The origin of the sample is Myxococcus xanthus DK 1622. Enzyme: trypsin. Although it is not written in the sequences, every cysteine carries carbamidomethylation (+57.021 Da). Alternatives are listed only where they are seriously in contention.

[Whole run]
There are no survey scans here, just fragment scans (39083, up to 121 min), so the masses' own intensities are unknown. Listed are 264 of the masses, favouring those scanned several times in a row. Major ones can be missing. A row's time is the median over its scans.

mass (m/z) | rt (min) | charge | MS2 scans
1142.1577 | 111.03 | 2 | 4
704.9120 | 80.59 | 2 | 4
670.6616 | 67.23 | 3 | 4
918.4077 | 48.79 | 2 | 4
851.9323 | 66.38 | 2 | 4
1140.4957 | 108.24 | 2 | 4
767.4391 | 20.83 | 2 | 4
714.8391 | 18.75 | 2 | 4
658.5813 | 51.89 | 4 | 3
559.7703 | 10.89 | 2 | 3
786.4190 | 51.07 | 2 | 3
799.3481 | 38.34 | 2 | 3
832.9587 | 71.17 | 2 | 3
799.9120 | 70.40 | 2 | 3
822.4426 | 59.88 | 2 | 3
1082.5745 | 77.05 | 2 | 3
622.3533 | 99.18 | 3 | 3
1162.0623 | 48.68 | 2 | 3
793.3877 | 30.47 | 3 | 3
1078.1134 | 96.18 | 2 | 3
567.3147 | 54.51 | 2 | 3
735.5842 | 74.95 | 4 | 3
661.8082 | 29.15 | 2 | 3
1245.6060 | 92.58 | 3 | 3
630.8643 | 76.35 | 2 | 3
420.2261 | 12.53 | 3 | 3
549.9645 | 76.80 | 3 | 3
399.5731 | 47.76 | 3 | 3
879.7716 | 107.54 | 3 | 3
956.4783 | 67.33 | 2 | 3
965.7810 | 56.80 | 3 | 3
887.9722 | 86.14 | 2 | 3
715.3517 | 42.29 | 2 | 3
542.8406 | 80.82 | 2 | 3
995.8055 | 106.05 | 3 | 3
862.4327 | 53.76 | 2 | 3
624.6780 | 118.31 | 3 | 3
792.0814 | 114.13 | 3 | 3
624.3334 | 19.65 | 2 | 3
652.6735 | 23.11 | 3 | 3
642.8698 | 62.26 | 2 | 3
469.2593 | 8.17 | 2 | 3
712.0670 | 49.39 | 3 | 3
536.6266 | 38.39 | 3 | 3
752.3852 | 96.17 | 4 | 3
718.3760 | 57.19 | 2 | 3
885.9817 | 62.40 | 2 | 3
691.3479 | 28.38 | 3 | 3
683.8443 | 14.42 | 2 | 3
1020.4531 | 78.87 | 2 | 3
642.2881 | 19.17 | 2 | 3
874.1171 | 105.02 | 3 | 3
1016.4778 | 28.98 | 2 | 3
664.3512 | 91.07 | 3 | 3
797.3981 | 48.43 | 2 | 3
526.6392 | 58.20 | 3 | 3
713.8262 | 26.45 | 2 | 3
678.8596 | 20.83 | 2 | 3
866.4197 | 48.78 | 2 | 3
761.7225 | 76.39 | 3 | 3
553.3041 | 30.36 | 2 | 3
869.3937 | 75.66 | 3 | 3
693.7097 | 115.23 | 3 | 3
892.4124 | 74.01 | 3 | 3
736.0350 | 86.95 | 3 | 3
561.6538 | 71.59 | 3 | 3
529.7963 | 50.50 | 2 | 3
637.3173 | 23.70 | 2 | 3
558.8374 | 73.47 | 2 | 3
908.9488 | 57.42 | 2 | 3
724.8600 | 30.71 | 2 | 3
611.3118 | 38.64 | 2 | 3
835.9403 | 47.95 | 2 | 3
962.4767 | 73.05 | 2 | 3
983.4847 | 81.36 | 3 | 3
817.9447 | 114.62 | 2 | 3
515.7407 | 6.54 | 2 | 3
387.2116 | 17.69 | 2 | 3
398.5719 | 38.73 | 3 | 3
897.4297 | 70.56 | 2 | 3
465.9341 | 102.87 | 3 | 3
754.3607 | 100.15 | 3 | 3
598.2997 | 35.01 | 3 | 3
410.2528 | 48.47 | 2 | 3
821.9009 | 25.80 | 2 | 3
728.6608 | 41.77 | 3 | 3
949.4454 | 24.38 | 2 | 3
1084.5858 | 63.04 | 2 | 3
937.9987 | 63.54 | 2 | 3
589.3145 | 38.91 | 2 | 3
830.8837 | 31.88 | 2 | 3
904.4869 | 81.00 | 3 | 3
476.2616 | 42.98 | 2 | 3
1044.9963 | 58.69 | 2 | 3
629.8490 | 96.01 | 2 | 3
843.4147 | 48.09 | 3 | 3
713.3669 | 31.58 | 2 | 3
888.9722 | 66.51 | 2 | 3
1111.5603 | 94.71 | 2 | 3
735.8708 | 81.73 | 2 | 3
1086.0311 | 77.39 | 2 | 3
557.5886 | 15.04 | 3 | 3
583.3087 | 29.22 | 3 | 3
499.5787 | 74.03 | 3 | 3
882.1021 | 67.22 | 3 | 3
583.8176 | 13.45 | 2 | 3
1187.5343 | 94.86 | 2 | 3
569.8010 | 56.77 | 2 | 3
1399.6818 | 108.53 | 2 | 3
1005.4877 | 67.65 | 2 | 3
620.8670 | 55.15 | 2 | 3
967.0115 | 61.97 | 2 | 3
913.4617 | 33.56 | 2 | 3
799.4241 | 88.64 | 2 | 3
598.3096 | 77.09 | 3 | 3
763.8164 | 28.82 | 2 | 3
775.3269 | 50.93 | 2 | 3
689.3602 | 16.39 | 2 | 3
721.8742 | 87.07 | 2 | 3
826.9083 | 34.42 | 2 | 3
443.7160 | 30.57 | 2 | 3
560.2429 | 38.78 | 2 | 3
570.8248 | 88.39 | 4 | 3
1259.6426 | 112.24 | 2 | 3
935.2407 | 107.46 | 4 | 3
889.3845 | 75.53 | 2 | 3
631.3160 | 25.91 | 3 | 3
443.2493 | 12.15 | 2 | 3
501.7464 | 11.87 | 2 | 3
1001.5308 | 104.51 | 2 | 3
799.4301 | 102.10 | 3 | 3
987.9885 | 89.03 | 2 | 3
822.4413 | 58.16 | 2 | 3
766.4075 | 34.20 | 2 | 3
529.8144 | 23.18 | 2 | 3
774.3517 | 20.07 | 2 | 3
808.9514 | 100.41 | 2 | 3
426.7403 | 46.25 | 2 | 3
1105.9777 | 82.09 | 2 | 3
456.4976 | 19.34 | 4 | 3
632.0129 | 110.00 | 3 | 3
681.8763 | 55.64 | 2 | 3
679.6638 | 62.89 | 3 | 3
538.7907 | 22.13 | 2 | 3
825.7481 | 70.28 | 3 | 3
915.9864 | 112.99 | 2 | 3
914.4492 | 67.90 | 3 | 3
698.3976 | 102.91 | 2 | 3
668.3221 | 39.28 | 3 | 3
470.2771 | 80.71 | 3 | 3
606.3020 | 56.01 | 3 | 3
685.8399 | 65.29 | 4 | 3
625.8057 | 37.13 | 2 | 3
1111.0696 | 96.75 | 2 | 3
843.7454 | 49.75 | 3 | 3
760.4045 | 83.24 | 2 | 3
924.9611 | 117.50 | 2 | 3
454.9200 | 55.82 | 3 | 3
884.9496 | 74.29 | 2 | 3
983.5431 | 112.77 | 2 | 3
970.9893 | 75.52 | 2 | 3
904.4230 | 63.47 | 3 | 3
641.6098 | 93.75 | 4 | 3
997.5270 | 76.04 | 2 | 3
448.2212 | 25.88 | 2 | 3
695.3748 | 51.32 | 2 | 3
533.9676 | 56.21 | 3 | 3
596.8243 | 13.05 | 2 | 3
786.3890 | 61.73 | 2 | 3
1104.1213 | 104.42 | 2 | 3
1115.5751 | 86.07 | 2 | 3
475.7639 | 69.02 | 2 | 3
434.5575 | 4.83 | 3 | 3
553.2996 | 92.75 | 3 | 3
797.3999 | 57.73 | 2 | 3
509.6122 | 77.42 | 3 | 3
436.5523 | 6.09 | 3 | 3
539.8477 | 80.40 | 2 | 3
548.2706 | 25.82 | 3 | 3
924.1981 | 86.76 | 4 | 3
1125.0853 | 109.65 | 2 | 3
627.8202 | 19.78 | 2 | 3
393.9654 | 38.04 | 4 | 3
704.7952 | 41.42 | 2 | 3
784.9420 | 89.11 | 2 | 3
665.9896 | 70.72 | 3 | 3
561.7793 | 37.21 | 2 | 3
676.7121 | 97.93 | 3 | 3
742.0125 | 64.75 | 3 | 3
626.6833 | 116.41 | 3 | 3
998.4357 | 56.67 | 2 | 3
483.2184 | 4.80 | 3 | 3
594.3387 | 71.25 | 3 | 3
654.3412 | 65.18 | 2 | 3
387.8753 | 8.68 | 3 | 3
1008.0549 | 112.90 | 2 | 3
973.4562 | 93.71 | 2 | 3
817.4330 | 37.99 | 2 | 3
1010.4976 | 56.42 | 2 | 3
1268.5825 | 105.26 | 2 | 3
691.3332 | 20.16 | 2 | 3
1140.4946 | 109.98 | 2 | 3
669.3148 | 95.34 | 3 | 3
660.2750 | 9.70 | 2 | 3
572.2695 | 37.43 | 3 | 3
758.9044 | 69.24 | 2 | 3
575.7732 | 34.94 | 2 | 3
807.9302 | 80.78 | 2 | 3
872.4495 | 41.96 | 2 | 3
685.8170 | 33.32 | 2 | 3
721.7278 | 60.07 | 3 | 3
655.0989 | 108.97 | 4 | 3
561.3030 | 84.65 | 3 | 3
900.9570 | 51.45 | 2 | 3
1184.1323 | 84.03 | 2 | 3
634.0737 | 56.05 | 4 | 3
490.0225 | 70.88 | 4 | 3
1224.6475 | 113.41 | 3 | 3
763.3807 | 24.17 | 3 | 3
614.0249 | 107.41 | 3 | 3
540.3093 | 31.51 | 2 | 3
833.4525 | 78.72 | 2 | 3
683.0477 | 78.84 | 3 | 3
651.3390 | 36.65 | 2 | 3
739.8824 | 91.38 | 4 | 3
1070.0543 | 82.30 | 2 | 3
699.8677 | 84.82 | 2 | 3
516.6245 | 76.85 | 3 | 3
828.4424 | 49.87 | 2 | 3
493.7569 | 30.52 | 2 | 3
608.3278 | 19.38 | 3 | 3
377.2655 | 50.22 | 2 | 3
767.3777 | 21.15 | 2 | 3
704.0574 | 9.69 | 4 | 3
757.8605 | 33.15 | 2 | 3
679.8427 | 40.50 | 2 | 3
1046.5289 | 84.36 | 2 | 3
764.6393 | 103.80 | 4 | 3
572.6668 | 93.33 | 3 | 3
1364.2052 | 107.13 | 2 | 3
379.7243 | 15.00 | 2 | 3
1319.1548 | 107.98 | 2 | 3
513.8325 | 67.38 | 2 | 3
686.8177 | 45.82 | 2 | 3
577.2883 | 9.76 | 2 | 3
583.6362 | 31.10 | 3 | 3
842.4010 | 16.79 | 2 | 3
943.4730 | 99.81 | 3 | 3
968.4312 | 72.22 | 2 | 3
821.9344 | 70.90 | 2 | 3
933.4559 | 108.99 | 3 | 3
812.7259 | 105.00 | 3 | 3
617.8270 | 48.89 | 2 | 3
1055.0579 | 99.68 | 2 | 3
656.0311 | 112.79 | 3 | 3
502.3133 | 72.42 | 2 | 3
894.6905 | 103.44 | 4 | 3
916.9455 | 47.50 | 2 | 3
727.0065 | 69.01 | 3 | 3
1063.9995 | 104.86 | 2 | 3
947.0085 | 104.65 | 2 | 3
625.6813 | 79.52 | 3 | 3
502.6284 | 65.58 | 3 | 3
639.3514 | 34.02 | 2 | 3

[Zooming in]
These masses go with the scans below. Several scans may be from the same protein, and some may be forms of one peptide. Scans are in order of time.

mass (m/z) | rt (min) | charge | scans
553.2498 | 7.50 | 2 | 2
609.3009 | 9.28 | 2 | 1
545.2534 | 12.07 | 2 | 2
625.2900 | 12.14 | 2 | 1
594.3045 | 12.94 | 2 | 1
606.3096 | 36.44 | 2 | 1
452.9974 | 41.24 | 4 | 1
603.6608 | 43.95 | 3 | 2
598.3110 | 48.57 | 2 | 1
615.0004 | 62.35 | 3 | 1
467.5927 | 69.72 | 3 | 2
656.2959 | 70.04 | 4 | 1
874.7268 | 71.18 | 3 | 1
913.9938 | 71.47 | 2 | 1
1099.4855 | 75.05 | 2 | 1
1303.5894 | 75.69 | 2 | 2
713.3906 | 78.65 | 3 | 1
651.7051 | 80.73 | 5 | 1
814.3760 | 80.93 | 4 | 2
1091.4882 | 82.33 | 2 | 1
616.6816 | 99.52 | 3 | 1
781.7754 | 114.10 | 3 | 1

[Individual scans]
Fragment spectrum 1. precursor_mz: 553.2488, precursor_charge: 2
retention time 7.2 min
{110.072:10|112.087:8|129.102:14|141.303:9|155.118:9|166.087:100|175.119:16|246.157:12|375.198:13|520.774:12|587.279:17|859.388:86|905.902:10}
Ions assigned: 175.119 -> y1 +R, 246.157 -> y2 +A, 375.198 -> y3 +E, 587.279 -> y5 +PD, 859.388 -> y9, 112.087 -> immonium R-17
Peptide candidates:
* VM(+15.99)GGGTPDEAR: high
From: glutathione transferase (MXAN_1427, Q1DCD9)

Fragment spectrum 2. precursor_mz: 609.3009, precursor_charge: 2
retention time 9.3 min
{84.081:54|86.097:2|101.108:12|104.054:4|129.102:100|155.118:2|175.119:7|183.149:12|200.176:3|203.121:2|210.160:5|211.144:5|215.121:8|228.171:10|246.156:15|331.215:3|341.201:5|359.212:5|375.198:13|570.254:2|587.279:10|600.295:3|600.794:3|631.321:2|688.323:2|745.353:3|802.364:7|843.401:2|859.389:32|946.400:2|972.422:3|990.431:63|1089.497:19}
Compared with scan 1, the neutral mass is about 112.10 Da heavier. Shared peaks include scan 1's y1, y2, y3, y5 and y9.
Ions assigned: 175.119 -> y1 +R, 246.156 -> y2 +A, 375.198 -> y3 +E, 587.279 -> y5 +PD, 688.323 -> y6 +T, 745.353 -> y7 +G, 802.364 -> y8 +G, 859.389 -> y9 +G, 990.431 -> y10 +M, 1089.497 -> y11 +V, 228.171 -> b2 +KV, 359.212 -> b3 +M, 631.321 -> b7, 843.401 -> b9 +PD, 570.254 -> y5-17, 972.422 -> y10-18, 210.160 -> b2-18, 211.144 -> b2-17, 341.201 -> b3-18, 101.108 -> a1, 200.176 -> a2, 331.215 -> a3, 600.295 -> precursor-18^2, 84.081 -> immonium K-17, 104.054 -> immonium M, 600.794 -> precursor-18^2 M+1
Peptide candidates:
* KVMGGGTPDEAR: high
From: glutathione transferase (MXAN_1427, Q1DCD9)

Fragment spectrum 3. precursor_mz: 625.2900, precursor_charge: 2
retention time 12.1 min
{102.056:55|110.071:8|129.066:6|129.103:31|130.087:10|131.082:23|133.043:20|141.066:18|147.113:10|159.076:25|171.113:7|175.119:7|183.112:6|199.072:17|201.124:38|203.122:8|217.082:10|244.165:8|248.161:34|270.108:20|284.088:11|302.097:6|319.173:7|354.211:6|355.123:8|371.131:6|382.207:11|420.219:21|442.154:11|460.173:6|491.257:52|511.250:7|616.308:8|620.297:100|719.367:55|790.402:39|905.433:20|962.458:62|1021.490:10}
Ions assigned: 175.119 -> y1 +R, 319.173 -> y3 +SG, 420.219 -> y4 +T, 491.257 -> y5 +A, 620.297 -> y6 +E, 719.367 -> y7 +V, 790.402 -> y8 +A, 905.433 -> y9 +D, 962.458 -> y10 +G, 159.076 -> b2 +AS, 141.066 -> b2-18, 270.108 -> b3-18, 442.154 -> b5-18, 131.082 -> a2, 171.113 -> internal AV, 199.072 -> internal SE-18, 217.082 -> internal SE, 284.088 -> internal EGD-18, 302.097 -> internal EGD, 102.056 -> immonium E
Peptide candidates:
* ASEGDAVEATSGR: high
From: Lipoprotein (MXAN_1928, Q1DB01)

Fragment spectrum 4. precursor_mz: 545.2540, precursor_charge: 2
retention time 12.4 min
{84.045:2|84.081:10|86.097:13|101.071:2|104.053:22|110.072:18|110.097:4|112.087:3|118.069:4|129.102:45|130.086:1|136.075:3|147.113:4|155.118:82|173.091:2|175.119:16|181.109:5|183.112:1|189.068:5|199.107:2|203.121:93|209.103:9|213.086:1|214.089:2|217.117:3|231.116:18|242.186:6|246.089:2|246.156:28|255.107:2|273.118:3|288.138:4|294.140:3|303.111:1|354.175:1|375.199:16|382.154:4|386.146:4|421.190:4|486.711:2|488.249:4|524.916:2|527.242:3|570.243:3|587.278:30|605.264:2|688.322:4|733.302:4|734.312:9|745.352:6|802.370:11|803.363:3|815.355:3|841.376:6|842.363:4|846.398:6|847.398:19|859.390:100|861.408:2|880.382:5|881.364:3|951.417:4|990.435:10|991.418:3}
Relative to scan 1, the neutral mass is about 15.99 Da lighter. The peaks in common include scan 1's y1, y2, y3, y5 and y9.
Ions assigned: 175.119 -> y1 +R, 246.156 -> y2 +A, 375.199 -> y3 +E, 587.278 -> y5 +PD, 294.140 -> y5^2, 688.322 -> y6 +T, 745.352 -> y7 +G, 802.370 -> y8 +G, 859.390 -> y9 +G, 990.435 -> y10 +M, 231.116 -> b2 +VM, 288.138 -> b3 +G, 841.376 -> y9-18, 842.363 -> y9-17, 421.190 -> y9-18^2, 486.711 -> y10-18^2, 203.121 -> a2, 189.068 -> internal MG, 199.107 -> internal TP, 213.086 -> internal PD, 246.089 -> internal MGG, 273.118 -> internal GGGT, 303.111 -> internal MGGG, 84.045 -> immonium E-18, 104.053 -> immonium M, 112.087 -> immonium R-17
Peptide candidates:
* VMGGGTPDEAR: high
From: glutathione transferase (MXAN_1427, Q1DCD9)

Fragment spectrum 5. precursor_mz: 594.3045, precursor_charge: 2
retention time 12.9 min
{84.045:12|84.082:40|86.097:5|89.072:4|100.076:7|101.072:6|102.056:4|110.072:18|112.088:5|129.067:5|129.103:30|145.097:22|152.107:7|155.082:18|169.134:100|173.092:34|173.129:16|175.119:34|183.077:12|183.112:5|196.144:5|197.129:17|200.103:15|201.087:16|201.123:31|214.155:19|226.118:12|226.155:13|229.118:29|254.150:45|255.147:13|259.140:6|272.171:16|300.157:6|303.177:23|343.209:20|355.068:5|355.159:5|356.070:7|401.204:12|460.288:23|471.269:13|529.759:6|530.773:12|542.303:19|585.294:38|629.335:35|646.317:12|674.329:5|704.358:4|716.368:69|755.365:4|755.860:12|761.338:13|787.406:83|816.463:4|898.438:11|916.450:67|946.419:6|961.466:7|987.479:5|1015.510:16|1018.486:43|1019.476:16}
Ions assigned: 175.119 -> y1 +R, 272.171 -> y2 +P, 343.209 -> y3 +A, 471.269 -> y4 +Q, 542.303 -> y5 +A, 629.335 -> y6 +S, 716.368 -> y7 +S, 787.406 -> y8 +A, 1015.510 -> y10 +VE, 173.092 -> b2 +AT, 401.204 -> b4 +VE, 255.147 -> y2-17, 155.082 -> b2-18, 254.150 -> b3-18, 898.438 -> b10-18, 145.097 -> a2, 585.294 -> precursor-18^2, 173.129 -> internal TV-28, 183.077 -> internal EA-18, 183.112 -> internal TV-18, 200.103 -> internal AQ, 201.087 -> internal EA, 201.123 -> internal TV, 229.118 -> internal VE, 300.157 -> internal VEA, 84.045 -> immonium E-18, 101.072 -> immonium Q, 102.056 -> immonium E, 112.088 -> immonium R-17
Peptide candidates:
* ATVEASSAQAPR: high
From: Lipoprotein (MXAN_1928, Q1DB01)

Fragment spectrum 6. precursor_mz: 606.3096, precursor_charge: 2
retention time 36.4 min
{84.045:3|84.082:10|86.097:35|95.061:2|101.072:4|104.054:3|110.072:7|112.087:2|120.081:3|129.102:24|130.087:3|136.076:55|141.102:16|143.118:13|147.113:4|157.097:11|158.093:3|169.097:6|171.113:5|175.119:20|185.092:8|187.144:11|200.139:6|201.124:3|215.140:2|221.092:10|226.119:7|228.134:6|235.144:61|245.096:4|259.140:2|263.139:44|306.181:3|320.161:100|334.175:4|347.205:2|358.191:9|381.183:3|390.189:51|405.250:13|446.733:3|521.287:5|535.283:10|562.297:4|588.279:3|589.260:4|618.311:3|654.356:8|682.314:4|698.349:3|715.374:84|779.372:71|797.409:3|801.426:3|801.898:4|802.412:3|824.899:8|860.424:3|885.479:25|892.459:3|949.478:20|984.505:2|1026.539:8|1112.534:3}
Ions assigned: 175.119 -> y1 +R, 347.205 -> y3 +AT, 535.283 -> y5 +ST, 682.314 -> y6 +M(+15.99), 779.372 -> y7 +P, 390.189 -> y7^2, 892.459 -> y8 +L, 446.733 -> y8^2, 949.478 -> y9 +G, 1112.534 -> y10 +Y, 263.139 -> b2 +VY, 320.161 -> b3 +G, 158.093 -> y1-17, 259.140 -> y2-17, 715.374 -> y7-64, 358.191 -> y7-64^2, 381.183 -> y7-18^2, 885.479 -> y9-64, 235.144 -> a2, 143.118 -> internal GL-28, 171.113 -> internal GL, 221.092 -> internal YG, 245.096 -> internal PM(+15.99), 334.175 -> internal YGL, 86.097 -> immonium L/I, 104.054 -> immonium M, 112.087 -> immonium R-17, 136.076 -> immonium Y
Peptide candidates:
* VYGLPM(+15.99)STATR: high
From: glutathione transferase (MXAN_1427, Q1DCD9)

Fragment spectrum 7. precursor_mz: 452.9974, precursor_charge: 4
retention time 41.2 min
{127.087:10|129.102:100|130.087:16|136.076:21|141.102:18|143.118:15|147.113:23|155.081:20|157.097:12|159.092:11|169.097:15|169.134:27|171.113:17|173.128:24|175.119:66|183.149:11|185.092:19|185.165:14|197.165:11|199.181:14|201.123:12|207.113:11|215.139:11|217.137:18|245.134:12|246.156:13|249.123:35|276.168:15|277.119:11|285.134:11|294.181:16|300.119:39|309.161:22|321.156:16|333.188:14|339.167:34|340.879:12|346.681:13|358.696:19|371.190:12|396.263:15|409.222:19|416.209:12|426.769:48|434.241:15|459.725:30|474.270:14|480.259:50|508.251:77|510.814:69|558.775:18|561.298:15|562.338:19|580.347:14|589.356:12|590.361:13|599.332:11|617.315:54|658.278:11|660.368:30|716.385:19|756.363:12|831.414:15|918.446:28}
Ions assigned: 175.119 -> y1 +R, 246.156 -> y2 +A, 409.222 -> y3 +Y, 480.259 -> y4 +A, 617.315 -> y5 +H, 309.161 -> y5^2, 716.385 -> y6 +V, 358.696 -> y6^2, 831.414 -> y7 +D, 416.209 -> y7^2, 918.446 -> y8 +S, 459.725 -> y8^2, 508.251 -> y9^2 +P, 339.167 -> y9^3, 558.775 -> y10^2 +T, 396.263 -> b4, 580.347 -> b6 +PS, 562.338 -> b6-18, 300.119 -> internal PSD, 136.076 -> immonium Y
Peptide candidates:
* KLPGPSLTPSDVHAYAR: high
From: glutathione transferase (MXAN_1427, Q1DCD9)

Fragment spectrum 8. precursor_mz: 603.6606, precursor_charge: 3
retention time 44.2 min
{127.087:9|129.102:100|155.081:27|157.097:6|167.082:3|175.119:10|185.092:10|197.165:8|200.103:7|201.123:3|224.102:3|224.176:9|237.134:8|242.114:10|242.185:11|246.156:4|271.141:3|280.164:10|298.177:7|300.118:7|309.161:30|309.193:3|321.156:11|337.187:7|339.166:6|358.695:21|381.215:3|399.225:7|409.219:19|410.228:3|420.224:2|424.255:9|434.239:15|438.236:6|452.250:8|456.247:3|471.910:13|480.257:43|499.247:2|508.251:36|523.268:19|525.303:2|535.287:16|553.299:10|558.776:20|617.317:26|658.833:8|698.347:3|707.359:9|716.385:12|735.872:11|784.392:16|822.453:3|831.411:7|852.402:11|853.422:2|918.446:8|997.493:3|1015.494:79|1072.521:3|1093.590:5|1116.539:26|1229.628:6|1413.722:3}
The same neutral mass as scan 7, at another charge, but 3 min later. Recurring here: that scan's y5, y5^2, y6, y6^2, y7, y8, y9^2 and y10^2.
Ions assigned: 175.119 -> y1 +R, 246.156 -> y2 +A, 409.219 -> y3 +Y, 480.257 -> y4 +A, 617.317 -> y5 +H, 309.161 -> y5^2, 716.385 -> y6 +V, 358.695 -> y6^2, 831.411 -> y7 +D, 918.446 -> y8 +S, 1015.494 -> y9 +P, 508.251 -> y9^2, 1116.539 -> y10 +T, 558.776 -> y10^2, 1229.628 -> y11 +L, 658.833 -> y12^2 +S, 1413.722 -> y13 +P, 707.359 -> y13^2, 735.872 -> y14^2 +G, 784.392 -> y15^2 +P, 523.268 -> y15^3, 242.185 -> b2 +KL, 1093.590 -> b11, 997.493 -> y9-18, 499.247 -> y9-18^2, 698.347 -> y13-18^2, 224.176 -> b2-18, 127.087 -> internal PG-28, 155.081 -> internal PG, 157.097 -> internal PS-28, 167.082 -> internal PS-18, 185.092 -> internal PS, 201.123 -> internal SL, 224.102 -> internal GPS-18, 237.134 -> internal VH, 242.114 -> internal GPS, 280.164 -> internal PSL-18, 298.177 -> internal PSL, 300.118 -> internal PSD, 339.166 -> internal PGPS, 399.225 -> internal PSLT, 452.250 -> internal PGPSL, 553.299 -> internal PGPSLT
Peptide candidates:
* KLPGPSLTPSDVHAYAR: high
From: glutathione transferase (MXAN_1427, Q1DCD9)

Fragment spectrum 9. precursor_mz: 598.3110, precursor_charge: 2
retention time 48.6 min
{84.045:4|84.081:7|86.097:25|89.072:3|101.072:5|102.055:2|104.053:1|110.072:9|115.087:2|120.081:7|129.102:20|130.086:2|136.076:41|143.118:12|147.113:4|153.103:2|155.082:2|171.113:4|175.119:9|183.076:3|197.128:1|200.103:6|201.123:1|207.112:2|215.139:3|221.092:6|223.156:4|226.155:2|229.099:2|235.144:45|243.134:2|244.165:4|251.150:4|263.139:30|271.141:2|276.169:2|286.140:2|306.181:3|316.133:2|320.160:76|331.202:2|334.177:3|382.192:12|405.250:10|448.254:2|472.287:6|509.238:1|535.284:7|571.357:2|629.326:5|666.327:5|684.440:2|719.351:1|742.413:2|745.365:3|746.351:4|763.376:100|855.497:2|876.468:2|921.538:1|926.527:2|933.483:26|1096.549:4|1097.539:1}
Compared with scan 6, the neutral mass is about 16.00 Da lighter. Shared peaks include scan 6's b2, b3, y1 and y5. Shifted by that mass, divided by the ion's charge: that scan's y6 to 666.327, y7 to 763.376, y7^2 to 382.192, y8 to 876.468, y9 to 933.483.
Ions assigned: 175.119 -> y1 +R, 276.169 -> y2 +T, 448.254 -> y4 +TA, 535.284 -> y5 +S, 666.327 -> y6 +M, 763.376 -> y7 +P, 382.192 -> y7^2, 876.468 -> y8 +L, 933.483 -> y9 +G, 1096.549 -> y10 +Y, 263.139 -> b2 +VY, 320.160 -> b3 +G, 745.365 -> y7-18, 746.351 -> y7-17, 235.144 -> a2, 143.118 -> internal GL-28, 171.113 -> internal GL, 221.092 -> internal YG, 229.099 -> internal PM, 316.133 -> internal PMS, 334.177 -> internal YGL, 86.097 -> immonium L/I, 104.053 -> immonium M, 136.076 -> immonium Y
Peptide candidates:
* VYGLPMSTATR: high
From: glutathione transferase (MXAN_1427, Q1DCD9)

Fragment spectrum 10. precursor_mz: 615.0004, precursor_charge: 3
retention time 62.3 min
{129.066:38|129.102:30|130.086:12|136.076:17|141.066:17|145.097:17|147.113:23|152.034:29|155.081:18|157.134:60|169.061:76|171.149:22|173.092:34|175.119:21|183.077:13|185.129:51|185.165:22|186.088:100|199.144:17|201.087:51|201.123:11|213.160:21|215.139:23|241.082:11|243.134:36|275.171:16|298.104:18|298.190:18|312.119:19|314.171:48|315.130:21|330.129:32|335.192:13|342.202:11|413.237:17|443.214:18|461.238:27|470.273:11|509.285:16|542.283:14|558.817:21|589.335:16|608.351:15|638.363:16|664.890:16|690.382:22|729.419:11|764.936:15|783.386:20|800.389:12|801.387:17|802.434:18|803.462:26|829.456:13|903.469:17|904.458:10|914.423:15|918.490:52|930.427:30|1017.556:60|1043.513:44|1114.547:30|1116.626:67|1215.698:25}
Ions assigned: 147.113 -> y1 +K, 275.171 -> y2 +Q, 461.238 -> y4 +GE, 589.335 -> y5 +K, 690.382 -> y6 +T, 803.462 -> y7 +L, 918.490 -> y8 +D, 1017.556 -> y9 +V, 509.285 -> y9^2, 1116.626 -> y10 +V, 558.817 -> y10^2, 1215.698 -> y11 +V, 608.351 -> y11^2, 664.890 -> y12^2 +L, 729.419 -> y13^2 +E, 764.936 -> y14^2 +A, 829.456 -> y15^2 +E, 186.088 -> b2 +GQ, 315.130 -> b3 +E, 129.102 -> y1-18, 130.086 -> y1-17, 169.061 -> b2-17, 298.104 -> b3-17, 171.149 -> internal VV-28, 173.092 -> internal EA-28, 183.077 -> internal EA-18, 185.165 -> internal LV-28, 199.144 -> internal VV, 201.087 -> internal EA, 213.160 -> internal LV, 215.139 -> internal LT, 243.134 -> internal EL, 312.119 -> internal EAE-18, 314.171 -> internal AEL, 330.129 -> internal EAE, 342.202 -> internal ELV, 413.237 -> internal AELV, 443.214 -> internal EAEL
Peptide candidates:
* GQEAELVVVDLTKGEQK: high
From: glutathione transferase (MXAN_1427, Q1DCD9)

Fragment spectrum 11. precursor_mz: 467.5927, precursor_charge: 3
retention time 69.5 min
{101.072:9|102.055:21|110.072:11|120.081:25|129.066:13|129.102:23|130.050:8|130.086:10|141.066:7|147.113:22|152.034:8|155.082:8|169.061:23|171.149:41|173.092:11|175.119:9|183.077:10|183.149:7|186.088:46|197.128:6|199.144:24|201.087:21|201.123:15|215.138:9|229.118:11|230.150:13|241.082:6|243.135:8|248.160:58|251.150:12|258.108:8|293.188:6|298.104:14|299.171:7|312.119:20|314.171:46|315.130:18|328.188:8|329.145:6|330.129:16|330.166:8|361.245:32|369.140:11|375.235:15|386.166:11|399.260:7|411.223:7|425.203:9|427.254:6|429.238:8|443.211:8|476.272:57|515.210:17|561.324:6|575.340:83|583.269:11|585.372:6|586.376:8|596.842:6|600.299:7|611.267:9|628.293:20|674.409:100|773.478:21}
Relative to scan 10, this peptide measures about 442.22 Da lighter. The peaks in common include that scan's b2, b3 and y1. Moved by the same mass: that scan's y6 to 248.160 (y2 here), y7 to 361.245 (y3 here), y8 to 476.272 (y4 here), y9 to 575.340 (y5 here), y10 to 674.409 (y6 here).
Ions assigned: 147.113 -> y1 +K, 248.160 -> y2 +T, 361.245 -> y3 +L, 476.272 -> y4 +D, 575.340 -> y5 +V, 674.409 -> y6 +V, 773.478 -> y7 +V, 186.088 -> b2 +GQ, 315.130 -> b3 +E, 386.166 -> b4 +A, 515.210 -> b5 +E, 628.293 -> b6 +L, 129.102 -> y1-18, 130.086 -> y1-17, 230.150 -> y2-18, 169.061 -> b2-17, 298.104 -> b3-17, 369.140 -> b4-17, 611.267 -> b6-17, 600.299 -> a6, 171.149 -> internal VV-28, 173.092 -> internal EA-28, 183.077 -> internal EA-18, 197.128 -> internal LT-18, 199.144 -> internal VV, 201.087 -> internal EA, 201.123 -> internal DL-28, 215.138 -> internal LT, 229.118 -> internal DL, 243.135 -> internal EL, 258.108 -> internal QE, 312.119 -> internal EAE-18, 314.171 -> internal AEL, 328.188 -> internal VDL, 329.145 -> internal QEA, 330.129 -> internal EAE, 330.166 -> internal DLT, 427.254 -> internal VVDL, 429.238 -> internal VDLT, 443.211 -> internal EAEL, 101.072 -> immonium Q, 102.055 -> immonium E
Peptide candidates:
* GQEAELVVVDLTK: high
From: glutathione transferase (MXAN_1427, Q1DCD9)

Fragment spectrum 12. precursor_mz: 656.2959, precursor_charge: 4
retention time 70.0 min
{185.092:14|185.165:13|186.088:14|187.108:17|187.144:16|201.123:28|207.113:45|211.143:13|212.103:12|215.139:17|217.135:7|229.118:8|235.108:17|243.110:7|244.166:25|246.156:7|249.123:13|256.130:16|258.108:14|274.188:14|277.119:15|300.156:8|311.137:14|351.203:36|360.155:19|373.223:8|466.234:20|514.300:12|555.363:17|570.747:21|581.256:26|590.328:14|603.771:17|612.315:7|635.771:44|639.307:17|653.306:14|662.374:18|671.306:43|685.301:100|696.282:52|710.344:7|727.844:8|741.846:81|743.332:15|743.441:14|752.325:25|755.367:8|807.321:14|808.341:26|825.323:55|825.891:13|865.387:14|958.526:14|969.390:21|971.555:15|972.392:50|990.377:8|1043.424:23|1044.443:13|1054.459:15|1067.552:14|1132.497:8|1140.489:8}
Ions assigned: 351.203 -> y3 +GFK, 466.234 -> y4 +D, 581.256 -> y5 +D, 696.282 -> y6 +D, 825.323 -> y7 +E, 972.392 -> y8 +F, 1043.424 -> y9 +A, 1140.489 -> y10 +P, 570.747 -> y10^2, 185.092 -> b2 +SP, 256.130 -> b3 +A, 969.390 -> b8, 635.771 -> b11^2 +PFG, 685.301 -> b12^2 +V, 741.846 -> b13^2 +I, 825.891 -> b15^2 +PA, 807.321 -> y7-18, 207.113 -> internal AY-28, 211.143 -> internal IP, 235.108 -> internal AY, 249.123 -> internal FE-28, 277.119 -> internal FE, 514.300 -> internal PFGVI
Peptide candidates:
* SPAYM(+15.99)EHHPFGVIPAFEDDDGFK: high
From: glutathione transferase (MXAN_1427, Q1DCD9)

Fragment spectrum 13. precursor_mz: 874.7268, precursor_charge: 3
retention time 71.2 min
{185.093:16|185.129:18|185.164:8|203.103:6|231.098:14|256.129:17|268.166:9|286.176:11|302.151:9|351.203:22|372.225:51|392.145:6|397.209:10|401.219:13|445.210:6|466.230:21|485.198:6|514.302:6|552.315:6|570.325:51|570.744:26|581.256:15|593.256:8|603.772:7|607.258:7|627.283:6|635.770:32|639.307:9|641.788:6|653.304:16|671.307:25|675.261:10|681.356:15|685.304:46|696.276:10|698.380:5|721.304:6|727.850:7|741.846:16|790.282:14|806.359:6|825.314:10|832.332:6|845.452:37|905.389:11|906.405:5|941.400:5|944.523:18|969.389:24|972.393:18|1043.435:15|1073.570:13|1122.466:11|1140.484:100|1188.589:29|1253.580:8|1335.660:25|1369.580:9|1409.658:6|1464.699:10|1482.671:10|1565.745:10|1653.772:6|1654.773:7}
The same neutral mass as scan 12, in a different charge state. Shared peaks include that scan's y3, y4, y5, y6, y8, y9, y10 and y10^2.
Ions assigned: 351.203 -> y3 +GFK, 466.230 -> y4 +D, 581.256 -> y5 +D, 696.276 -> y6 +D, 972.393 -> y8 +FE, 1043.435 -> y9 +A, 1140.484 -> y10 +P, 570.744 -> y10^2, 627.283 -> y11^2 +I, 1409.658 -> y13 +GV, 1653.772 -> y15 +PF, 185.093 -> b2 +SP, 256.129 -> b3 +A, 832.332 -> b7, 969.389 -> b8 +H, 485.198 -> b8^2, 607.258 -> b10^2 +PF, 635.770 -> b11^2 +G, 685.304 -> b12^2 +V, 1482.671 -> b13 +I, 741.846 -> b13^2, 1122.466 -> y10-18, 905.389 -> b8-64, 941.400 -> a8, 302.151 -> internal PFG, 392.145 -> internal FED, 401.219 -> internal PFGV, 445.210 -> internal PAFE, 514.302 -> internal PFGVI, 675.261 -> internal PAFEDD, 1654.773 -> y15 M+1
Peptide candidates:
* SPAYM(+15.99)EHHPFGVIPAFEDDDGFK: high
From: glutathione transferase (MXAN_1427, Q1DCD9)

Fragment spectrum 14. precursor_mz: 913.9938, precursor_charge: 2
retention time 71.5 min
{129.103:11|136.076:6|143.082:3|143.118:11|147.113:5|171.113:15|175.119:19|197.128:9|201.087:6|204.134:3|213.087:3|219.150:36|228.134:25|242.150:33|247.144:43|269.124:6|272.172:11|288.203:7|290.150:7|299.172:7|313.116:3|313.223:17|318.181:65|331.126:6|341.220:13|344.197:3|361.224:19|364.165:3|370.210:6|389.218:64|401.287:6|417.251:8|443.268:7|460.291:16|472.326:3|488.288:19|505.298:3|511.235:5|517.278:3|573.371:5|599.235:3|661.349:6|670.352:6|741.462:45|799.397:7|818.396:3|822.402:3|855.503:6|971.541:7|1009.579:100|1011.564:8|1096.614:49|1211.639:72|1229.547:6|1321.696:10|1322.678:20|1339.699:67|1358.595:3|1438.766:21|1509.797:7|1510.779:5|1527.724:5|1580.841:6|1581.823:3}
Ions assigned: no ion series assigned
Peptide candidates: not identified

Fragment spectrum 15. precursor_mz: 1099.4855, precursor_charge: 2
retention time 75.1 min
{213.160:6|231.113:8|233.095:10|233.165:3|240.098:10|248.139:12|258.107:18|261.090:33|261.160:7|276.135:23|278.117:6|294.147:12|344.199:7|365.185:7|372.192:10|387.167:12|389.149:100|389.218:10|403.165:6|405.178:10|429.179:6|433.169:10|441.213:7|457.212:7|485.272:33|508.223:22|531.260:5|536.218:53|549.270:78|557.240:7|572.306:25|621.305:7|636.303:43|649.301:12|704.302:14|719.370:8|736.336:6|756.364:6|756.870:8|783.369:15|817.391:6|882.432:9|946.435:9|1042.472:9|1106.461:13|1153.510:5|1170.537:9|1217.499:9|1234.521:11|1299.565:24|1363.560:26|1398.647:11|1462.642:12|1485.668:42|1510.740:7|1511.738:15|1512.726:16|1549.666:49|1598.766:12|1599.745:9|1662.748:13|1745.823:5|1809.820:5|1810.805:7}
Ions assigned: 294.147 -> y2 +M(+15.99)K, 365.185 -> y3 +A, 549.270 -> y5 +PS, 636.303 -> y6 +S, 783.369 -> y7 +F, 946.435 -> y8 +Y, 1106.461 -> y9 +C, 1234.521 -> y10 +Q, 1363.560 -> y11 +E, 1462.642 -> y12 +V, 1549.666 -> y13 +S, 1662.748 -> y14 +I, 1809.820 -> y15 +F, 261.090 -> b2 +ME, 389.149 -> b3 +Q, 536.218 -> b4 +F, 649.301 -> b5 +I, 736.336 -> b6 +S, 276.135 -> y2-18, 485.272 -> y5-64, 531.260 -> y5-18, 572.306 -> y6-64, 719.370 -> y7-64, 882.432 -> y8-64, 1042.472 -> y9-64, 1217.499 -> y10-17, 1299.565 -> y11-64, 1485.668 -> y13-64, 1745.823 -> y15-64, 817.391 -> b7-18, 233.095 -> a2, 508.223 -> a4, 621.305 -> a5, 233.165 -> internal FI-28, 240.098 -> internal EQ-18, 258.107 -> internal EQ, 261.160 -> internal FI, 387.167 -> internal EQF-18, 389.218 -> internal QFI, 403.165 -> internal PSAM(+15.99), 405.178 -> internal EQF
Peptide candidates:
* MEQFISVEQCYFSPSAM(+15.99)K: high
From: glutathione transferase (MXAN_1427, Q1DCD9)

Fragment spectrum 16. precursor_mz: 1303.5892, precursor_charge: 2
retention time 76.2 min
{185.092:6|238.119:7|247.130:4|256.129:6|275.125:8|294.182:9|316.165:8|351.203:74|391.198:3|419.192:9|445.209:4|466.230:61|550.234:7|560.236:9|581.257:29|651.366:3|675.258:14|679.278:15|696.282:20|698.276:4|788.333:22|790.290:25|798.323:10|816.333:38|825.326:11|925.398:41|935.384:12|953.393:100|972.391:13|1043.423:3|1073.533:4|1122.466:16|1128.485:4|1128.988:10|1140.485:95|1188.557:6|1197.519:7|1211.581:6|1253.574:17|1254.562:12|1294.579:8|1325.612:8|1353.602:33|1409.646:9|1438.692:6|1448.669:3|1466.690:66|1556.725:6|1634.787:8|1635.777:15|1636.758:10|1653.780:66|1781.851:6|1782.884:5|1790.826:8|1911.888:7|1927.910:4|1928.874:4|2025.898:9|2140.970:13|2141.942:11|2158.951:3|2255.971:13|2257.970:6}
Compared with scan 12, this peptide measures about 15.99 Da lighter. Shared peaks include scan 12's y3, y4, y5, y6, y7, y8, y9 and y10. Shifted by that mass: that scan's b8 to 953.393.
Ions assigned: 294.182 -> y2 +FK, 351.203 -> y3 +G, 466.230 -> y4 +D, 581.257 -> y5 +D, 696.282 -> y6 +D, 825.326 -> y7 +E, 972.391 -> y8 +F, 1043.423 -> y9 +A, 1140.485 -> y10 +P, 1253.574 -> y11 +I, 1409.646 -> y13 +GV, 1556.725 -> y14 +F, 1653.780 -> y15 +P, 1790.826 -> y16 +H, 1927.910 -> y17 +H, 185.092 -> b2 +SP, 256.129 -> b3 +A, 419.192 -> b4 +Y, 550.234 -> b5 +M, 679.278 -> b6 +E, 816.333 -> b7 +H, 953.393 -> b8 +H, 1197.519 -> b10 +PF, 1353.602 -> b12 +GV, 1466.690 -> b13 +I, 1634.787 -> b15 +PA, 1781.851 -> b16 +F, 2025.898 -> b18 +ED, 2140.970 -> b19 +D, 2255.971 -> b20 +D, 1128.485 -> b20^2, 1122.466 -> y10-18, 1635.777 -> y15-18, 1636.758 -> y15-17, 238.119 -> b3-18, 798.323 -> b7-18, 935.384 -> b8-18, 1448.669 -> b13-18, 391.198 -> a4, 925.398 -> a8, 1325.612 -> a12, 1438.692 -> a13, 1294.579 -> precursor-18^2, 247.130 -> internal HH-28, 275.125 -> internal HH, 316.165 -> internal PAF, 445.209 -> internal PAFE, 560.236 -> internal PAFED, 675.258 -> internal PAFEDD, 1128.988 -> b20^2 M+1
Peptide candidates:
* SPAYMEHHPFGVIPAFEDDDGFK: high
From: glutathione transferase (MXAN_1427, Q1DCD9)

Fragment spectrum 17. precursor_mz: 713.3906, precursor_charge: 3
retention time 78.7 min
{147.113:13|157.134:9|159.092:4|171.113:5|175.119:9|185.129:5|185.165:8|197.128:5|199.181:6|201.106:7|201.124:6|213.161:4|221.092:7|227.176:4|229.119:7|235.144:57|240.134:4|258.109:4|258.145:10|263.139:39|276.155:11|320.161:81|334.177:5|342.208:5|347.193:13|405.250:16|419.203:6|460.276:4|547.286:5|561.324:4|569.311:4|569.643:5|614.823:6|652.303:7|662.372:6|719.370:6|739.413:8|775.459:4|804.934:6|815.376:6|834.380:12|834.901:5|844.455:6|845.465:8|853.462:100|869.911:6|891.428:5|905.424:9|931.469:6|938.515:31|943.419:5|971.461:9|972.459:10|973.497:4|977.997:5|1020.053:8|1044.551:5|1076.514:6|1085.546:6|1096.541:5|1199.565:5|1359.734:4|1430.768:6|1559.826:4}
Relative to scan 9, this peptide measures about 942.54 Da heavier. Recurring here: scan 9's b2 and b3. Moved by the same mass, divided by the ion's charge: scan 9's y7^2 to 853.462 (y16^2 here).
Ions assigned: 147.113 -> y1 +K, 276.155 -> y2 +E, 347.193 -> y3 +A, 460.276 -> y4 +L, 561.324 -> y5 +T, 662.372 -> y6 +T, 775.459 -> y7 +L, 739.413 -> y14^2, 804.934 -> y15^2 +M, 853.462 -> y16^2 +P, 938.515 -> y18^2 +GL, 1020.053 -> y19^2 +Y, 263.139 -> b2 +VY, 320.161 -> b3 +G, 258.145 -> y2-18, 844.455 -> y16-18^2, 1559.826 -> b15-18, 235.144 -> a2, 157.134 -> internal LA-28, 171.113 -> internal GL, 185.129 -> internal LA, 185.165 -> internal VL-28, 213.161 -> internal VL, 221.092 -> internal YG, 334.177 -> internal YGL
Peptide candidates:
* VYGLPMSTATRSVLTTLAEK: high
From: glutathione transferase (MXAN_1427, Q1DCD9)

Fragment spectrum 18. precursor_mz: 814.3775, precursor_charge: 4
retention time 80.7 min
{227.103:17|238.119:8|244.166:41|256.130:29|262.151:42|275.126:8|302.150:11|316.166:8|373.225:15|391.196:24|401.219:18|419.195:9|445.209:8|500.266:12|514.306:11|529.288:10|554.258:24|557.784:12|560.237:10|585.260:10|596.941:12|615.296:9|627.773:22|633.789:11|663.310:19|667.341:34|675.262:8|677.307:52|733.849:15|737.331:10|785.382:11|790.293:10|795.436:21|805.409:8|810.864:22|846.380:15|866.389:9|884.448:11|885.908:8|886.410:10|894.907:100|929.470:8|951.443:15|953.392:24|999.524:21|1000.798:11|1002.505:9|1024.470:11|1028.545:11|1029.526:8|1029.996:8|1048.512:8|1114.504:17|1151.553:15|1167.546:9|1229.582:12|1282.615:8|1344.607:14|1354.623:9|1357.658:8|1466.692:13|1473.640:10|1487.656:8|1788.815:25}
Compared with scan 16, this peptide measures about 648.32 Da heavier. The peaks in common include that scan's b3, b4, b8 and b13. Shifted by that mass: scan 16's y3 to 999.524 (y8 here), y5 to 1229.582 (y10 here), y6 to 1344.607 (y11 here), y7 to 1473.640 (y12 here), y10 to 1788.815 (y15 here).
Ions assigned: 262.151 -> y2 +SR, 391.196 -> y3 +E, 554.258 -> y4 +Y, 667.341 -> y5 +L, 795.436 -> y6 +K, 999.524 -> y8 +GF, 500.266 -> y8^2, 557.784 -> y9^2 +D, 1229.582 -> y10 +D, 615.296 -> y10^2, 1344.607 -> y11 +D, 1473.640 -> y12 +E, 737.331 -> y12^2, 810.864 -> y13^2 +F, 846.380 -> y14^2 +A, 1788.815 -> y15 +P, 894.907 -> y15^2, 596.941 -> y15^3, 951.443 -> y16^2 +I, 1151.553 -> y20^2, 256.130 -> b3 +SPA, 419.195 -> b4 +Y, 953.392 -> b8, 627.773 -> b11^2 +PFG, 677.307 -> b12^2 +V, 1466.692 -> b13 +I, 733.849 -> b13^2, 885.908 -> y15-18^2, 238.119 -> b3-18, 275.126 -> internal HH, 302.150 -> internal PFG, 316.166 -> internal PAF, 401.219 -> internal PFGV, 445.209 -> internal PAFE, 514.306 -> internal PFGVI, 560.237 -> internal PAFED, 675.262 -> internal PAFEDD, 886.410 -> y15-18^2 M+1
Peptide candidates:
* SPAYMEHHPFGVIPAFEDDDGFKLYESR: high
From: glutathione transferase (MXAN_1427, Q1DCD9)

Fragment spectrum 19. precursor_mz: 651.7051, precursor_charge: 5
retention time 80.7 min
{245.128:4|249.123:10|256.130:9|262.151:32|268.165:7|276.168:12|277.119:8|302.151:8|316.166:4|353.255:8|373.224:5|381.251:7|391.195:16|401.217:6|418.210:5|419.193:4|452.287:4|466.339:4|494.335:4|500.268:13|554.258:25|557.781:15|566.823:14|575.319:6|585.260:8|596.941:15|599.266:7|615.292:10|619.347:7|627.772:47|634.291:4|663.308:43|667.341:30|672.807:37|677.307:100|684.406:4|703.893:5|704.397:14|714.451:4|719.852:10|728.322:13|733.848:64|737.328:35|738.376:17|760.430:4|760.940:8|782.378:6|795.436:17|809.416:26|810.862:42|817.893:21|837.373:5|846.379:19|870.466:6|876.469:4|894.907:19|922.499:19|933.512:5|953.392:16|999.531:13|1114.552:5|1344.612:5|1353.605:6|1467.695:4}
Same neutral mass as scan 18, at another charge and at about the same time. Shared peaks include scan 18's y9^2, y10^2, y11, y12^2, y13^2, y14^2, y15^2 and y15^3.
Ions assigned: 262.151 -> y2 +SR, 391.195 -> y3 +E, 554.258 -> y4 +Y, 667.341 -> y5 +L, 795.436 -> y6 +K, 999.531 -> y8 +GF, 500.268 -> y8^2, 1114.552 -> y9 +D, 557.781 -> y9^2, 615.292 -> y10^2 +D, 1344.612 -> y11 +D, 672.807 -> y11^2, 737.328 -> y12^2 +E, 810.862 -> y13^2 +F, 846.379 -> y14^2 +A, 894.907 -> y15^2 +P, 596.941 -> y15^3, 256.130 -> b3 +SPA, 419.193 -> b4 +Y, 953.392 -> b8, 599.266 -> b10^2 +PF, 627.772 -> b11^2 +G, 1353.605 -> b12 +V, 677.307 -> b12^2, 733.848 -> b13^2 +I, 782.378 -> b14^2 +P, 817.893 -> b15^2 +A, 245.128 -> y2-17, 728.322 -> y12-18^2, 837.373 -> y14-18^2, 249.123 -> internal FE-28, 277.119 -> internal FE, 302.151 -> internal PFG, 316.166 -> internal PAF, 381.251 -> internal VIPA, 401.217 -> internal PFGV
Peptide candidates:
* SPAYMEHHPFGVIPAFEDDDGFKLYESR: high
From: glutathione transferase (MXAN_1427, Q1DCD9)

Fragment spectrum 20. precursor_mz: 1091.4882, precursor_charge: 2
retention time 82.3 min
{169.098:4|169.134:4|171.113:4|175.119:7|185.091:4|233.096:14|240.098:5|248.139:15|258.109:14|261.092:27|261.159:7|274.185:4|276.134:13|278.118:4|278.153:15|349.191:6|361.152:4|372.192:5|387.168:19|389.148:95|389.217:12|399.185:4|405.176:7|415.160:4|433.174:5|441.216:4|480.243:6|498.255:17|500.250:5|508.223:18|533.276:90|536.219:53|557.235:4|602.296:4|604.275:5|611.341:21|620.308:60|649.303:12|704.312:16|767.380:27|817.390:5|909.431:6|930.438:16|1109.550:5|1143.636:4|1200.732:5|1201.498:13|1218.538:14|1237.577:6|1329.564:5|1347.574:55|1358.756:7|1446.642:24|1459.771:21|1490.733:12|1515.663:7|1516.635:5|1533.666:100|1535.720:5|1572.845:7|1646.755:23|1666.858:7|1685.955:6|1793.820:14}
Against scan 15, the neutral mass is about 15.99 Da lighter. Shared peaks include scan 15's b2, b3, b4 and b5. Moved by the same mass: that scan's y2 to 278.153, y3 to 349.191, y5 to 533.276, y6 to 620.308, y7 to 767.380.
Ions assigned: 278.153 -> y2 +MK, 349.191 -> y3 +A, 533.276 -> y5 +PS, 620.308 -> y6 +S, 767.380 -> y7 +F, 930.438 -> y8 +Y, 1218.538 -> y10 +QC, 1347.574 -> y11 +E, 1446.642 -> y12 +V, 1533.666 -> y13 +S, 1646.755 -> y14 +I, 1793.820 -> y15 +F, 261.092 -> b2 +ME, 389.148 -> b3 +Q, 536.219 -> b4 +F, 649.303 -> b5 +I, 602.296 -> y6-18, 1201.498 -> y10-17, 1329.564 -> y11-18, 1515.663 -> y13-18, 1516.635 -> y13-17, 817.390 -> b7-18, 233.096 -> a2, 361.152 -> a3, 508.223 -> a4, 185.091 -> internal SP, 240.098 -> internal EQ-18, 248.139 -> internal QF-28, 258.109 -> internal EQ, 261.159 -> internal FI, 276.134 -> internal QF, 387.168 -> internal PSAM, 389.217 -> internal QFI, 405.176 -> internal EQF
Peptide candidates:
* MEQFISVEQCYFSPSAMK: high
From: glutathione transferase (MXAN_1427, Q1DCD9)

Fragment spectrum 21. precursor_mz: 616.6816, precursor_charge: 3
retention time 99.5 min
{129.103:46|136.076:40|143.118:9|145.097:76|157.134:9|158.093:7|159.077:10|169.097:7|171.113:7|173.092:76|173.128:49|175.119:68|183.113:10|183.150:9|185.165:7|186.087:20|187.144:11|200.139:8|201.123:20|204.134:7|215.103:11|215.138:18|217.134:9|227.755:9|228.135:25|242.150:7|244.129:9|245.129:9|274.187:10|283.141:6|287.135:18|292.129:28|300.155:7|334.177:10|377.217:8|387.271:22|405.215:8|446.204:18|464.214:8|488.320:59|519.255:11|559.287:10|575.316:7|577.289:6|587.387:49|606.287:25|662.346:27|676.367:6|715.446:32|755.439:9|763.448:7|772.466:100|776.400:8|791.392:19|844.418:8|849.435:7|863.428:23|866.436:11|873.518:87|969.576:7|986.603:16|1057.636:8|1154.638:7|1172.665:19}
Ions assigned: 175.119 -> y1 +R, 274.187 -> y2 +V, 387.271 -> y3 +L, 488.320 -> y4 +T, 587.387 -> y5 +V, 715.446 -> y6 +Q, 772.466 -> y7 +G, 873.518 -> y8 +T, 986.603 -> y9 +L, 1057.636 -> y10 +A, 1172.665 -> y11 +D, 173.092 -> b2 +TA, 244.129 -> b3 +A, 464.214 -> b5 +GY, 676.367 -> b7 +LV, 791.392 -> b8 +D, 158.093 -> y1-17, 755.439 -> y7-17, 969.576 -> y9-17, 283.141 -> b4-18, 446.204 -> b5-18, 559.287 -> b6-18, 844.418 -> b9-18, 145.097 -> a2, 159.077 -> internal TG, 173.128 -> internal VT-28, 183.113 -> internal VT-18, 186.087 -> internal GQ, 187.144 -> internal LT-28, 200.139 -> internal QV-28, 201.123 -> internal VT, 215.103 -> internal VD, 215.138 -> internal LT, 228.135 -> internal QV, 287.135 -> internal TGQ, 292.129 -> internal AGY, 300.155 -> internal DAL, 334.177 -> internal GYL, 405.215 -> internal AGYL, 136.076 -> immonium Y
Peptide candidates:
* TAAGYLVDALTGQVTLVR: high
From: Lipoprotein (MXAN_1928, Q1DB01)

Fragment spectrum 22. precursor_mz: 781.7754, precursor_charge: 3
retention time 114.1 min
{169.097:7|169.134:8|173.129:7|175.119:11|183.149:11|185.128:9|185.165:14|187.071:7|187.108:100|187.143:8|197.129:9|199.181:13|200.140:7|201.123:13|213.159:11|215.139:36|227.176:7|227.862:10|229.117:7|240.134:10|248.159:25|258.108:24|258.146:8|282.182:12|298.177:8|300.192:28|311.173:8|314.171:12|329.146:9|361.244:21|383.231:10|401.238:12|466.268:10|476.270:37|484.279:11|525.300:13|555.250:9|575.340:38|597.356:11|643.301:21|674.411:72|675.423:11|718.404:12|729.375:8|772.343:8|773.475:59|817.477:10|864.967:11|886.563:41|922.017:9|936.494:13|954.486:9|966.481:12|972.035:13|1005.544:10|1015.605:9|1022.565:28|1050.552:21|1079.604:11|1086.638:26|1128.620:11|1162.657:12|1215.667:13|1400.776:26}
Against scan 11, the neutral mass is about 942.55 Da heavier. The peaks in common include that scan's y2, y3, y4, y5, y6 and y7. Moved by the same mass: that scan's b2 to 1128.620 (b11 here).
Ions assigned: 248.159 -> y2 +TK, 361.244 -> y3 +L, 476.270 -> y4 +D, 575.340 -> y5 +V, 674.411 -> y6 +V, 773.475 -> y7 +V, 886.563 -> y8 +L, 1015.605 -> y9 +E, 1086.638 -> y10 +A, 1215.667 -> y11 +E, 1400.776 -> y13 +GQ, 864.967 -> y16^2 +AEK, 972.035 -> y18^2 +TL, 1022.565 -> y19^2 +T, 187.108 -> b2 +SV, 300.192 -> b3 +L, 401.238 -> b4 +T, 1128.620 -> b11, 729.375 -> b14^2 +EAE, 169.097 -> b2-18, 282.182 -> b3-18, 383.231 -> b4-18, 484.279 -> b5-18, 597.356 -> b6-18, 185.128 -> internal LA, 185.165 -> internal VL-28, 187.143 -> internal LT-28, 197.129 -> internal LT-18, 201.123 -> internal DL-28, 213.159 -> internal VL, 215.139 -> internal LT, 229.117 -> internal DL, 240.134 -> internal EK-18, 258.108 -> internal QE, 258.146 -> internal EK, 314.171 -> internal LAE, 329.146 -> internal QEA
Peptide candidates:
* SVLTTLAEKGQEAELVVVDLTK: high
From: glutathione transferase (MXAN_1427, Q1DCD9)

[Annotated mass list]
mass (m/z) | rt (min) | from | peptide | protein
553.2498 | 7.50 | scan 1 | VM(+15.99)GGGTPDEAR | glutathione transferase (Q1DCD9)
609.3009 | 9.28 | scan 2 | KVMGGGTPDEAR | glutathione transferase (Q1DCD9)
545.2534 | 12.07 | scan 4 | VMGGGTPDEAR | glutathione transferase (Q1DCD9)
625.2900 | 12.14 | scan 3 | ASEGDAVEATSGR | Lipoprotein (Q1DB01)
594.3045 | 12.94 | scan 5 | ATVEASSAQAPR | Lipoprotein (Q1DB01)
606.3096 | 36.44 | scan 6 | VYGLPM(+15.99)STATR | glutathione transferase (Q1DCD9)
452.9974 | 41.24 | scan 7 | KLPGPSLTPSDVHAYAR | glutathione transferase (Q1DCD9)
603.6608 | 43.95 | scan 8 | KLPGPSLTPSDVHAYAR | glutathione transferase (Q1DCD9)
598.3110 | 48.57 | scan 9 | VYGLPMSTATR | glutathione transferase (Q1DCD9)
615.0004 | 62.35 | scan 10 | GQEAELVVVDLTKGEQK | glutathione transferase (Q1DCD9)
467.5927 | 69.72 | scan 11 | GQEAELVVVDLTK | glutathione transferase (Q1DCD9)
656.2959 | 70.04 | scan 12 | SPAYM(+15.99)EHHPFGVIPAFEDDDGFK | glutathione transferase (Q1DCD9)
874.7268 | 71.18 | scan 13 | SPAYM(+15.99)EHHPFGVIPAFEDDDGFK | glutathione transferase (Q1DCD9)
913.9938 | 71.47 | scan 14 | unknown | -
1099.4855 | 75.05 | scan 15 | MEQFISVEQCYFSPSAM(+15.99)K | glutathione transferase (Q1DCD9)
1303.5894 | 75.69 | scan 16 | SPAYMEHHPFGVIPAFEDDDGFK | glutathione transferase (Q1DCD9)
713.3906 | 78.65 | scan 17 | VYGLPMSTATRSVLTTLAEK | glutathione transferase (Q1DCD9)
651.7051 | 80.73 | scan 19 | SPAYMEHHPFGVIPAFEDDDGFKLYESR | glutathione transferase (Q1DCD9)
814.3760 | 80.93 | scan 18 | SPAYMEHHPFGVIPAFEDDDGFKLYESR | glutathione transferase (Q1DCD9)
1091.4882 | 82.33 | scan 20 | MEQFISVEQCYFSPSAMK | glutathione transferase (Q1DCD9)
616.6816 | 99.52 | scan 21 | TAAGYLVDALTGQVTLVR | Lipoprotein (Q1DB01)
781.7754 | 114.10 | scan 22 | SVLTTLAEKGQEAELVVVDLTK | glutathione transferase (Q1DCD9)

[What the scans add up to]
- Scans 1, 2, 4, 6, 7, 8, 9, 10, 11, 12, 13, 15, 16, 17, 18, 19, 20 and 22: 11 peptides of glutathione transferase (MXAN_1427, Q1DCD9). These scans cover residues 3-67, 76-110 and 119-130 of its 208 residues.
- Scans 3, 5 and 21: 3 peptides of Lipoprotein (MXAN_1928, Q1DB01). These scans cover residues 185-197, 332-349 and 362-373 of its 656 residues.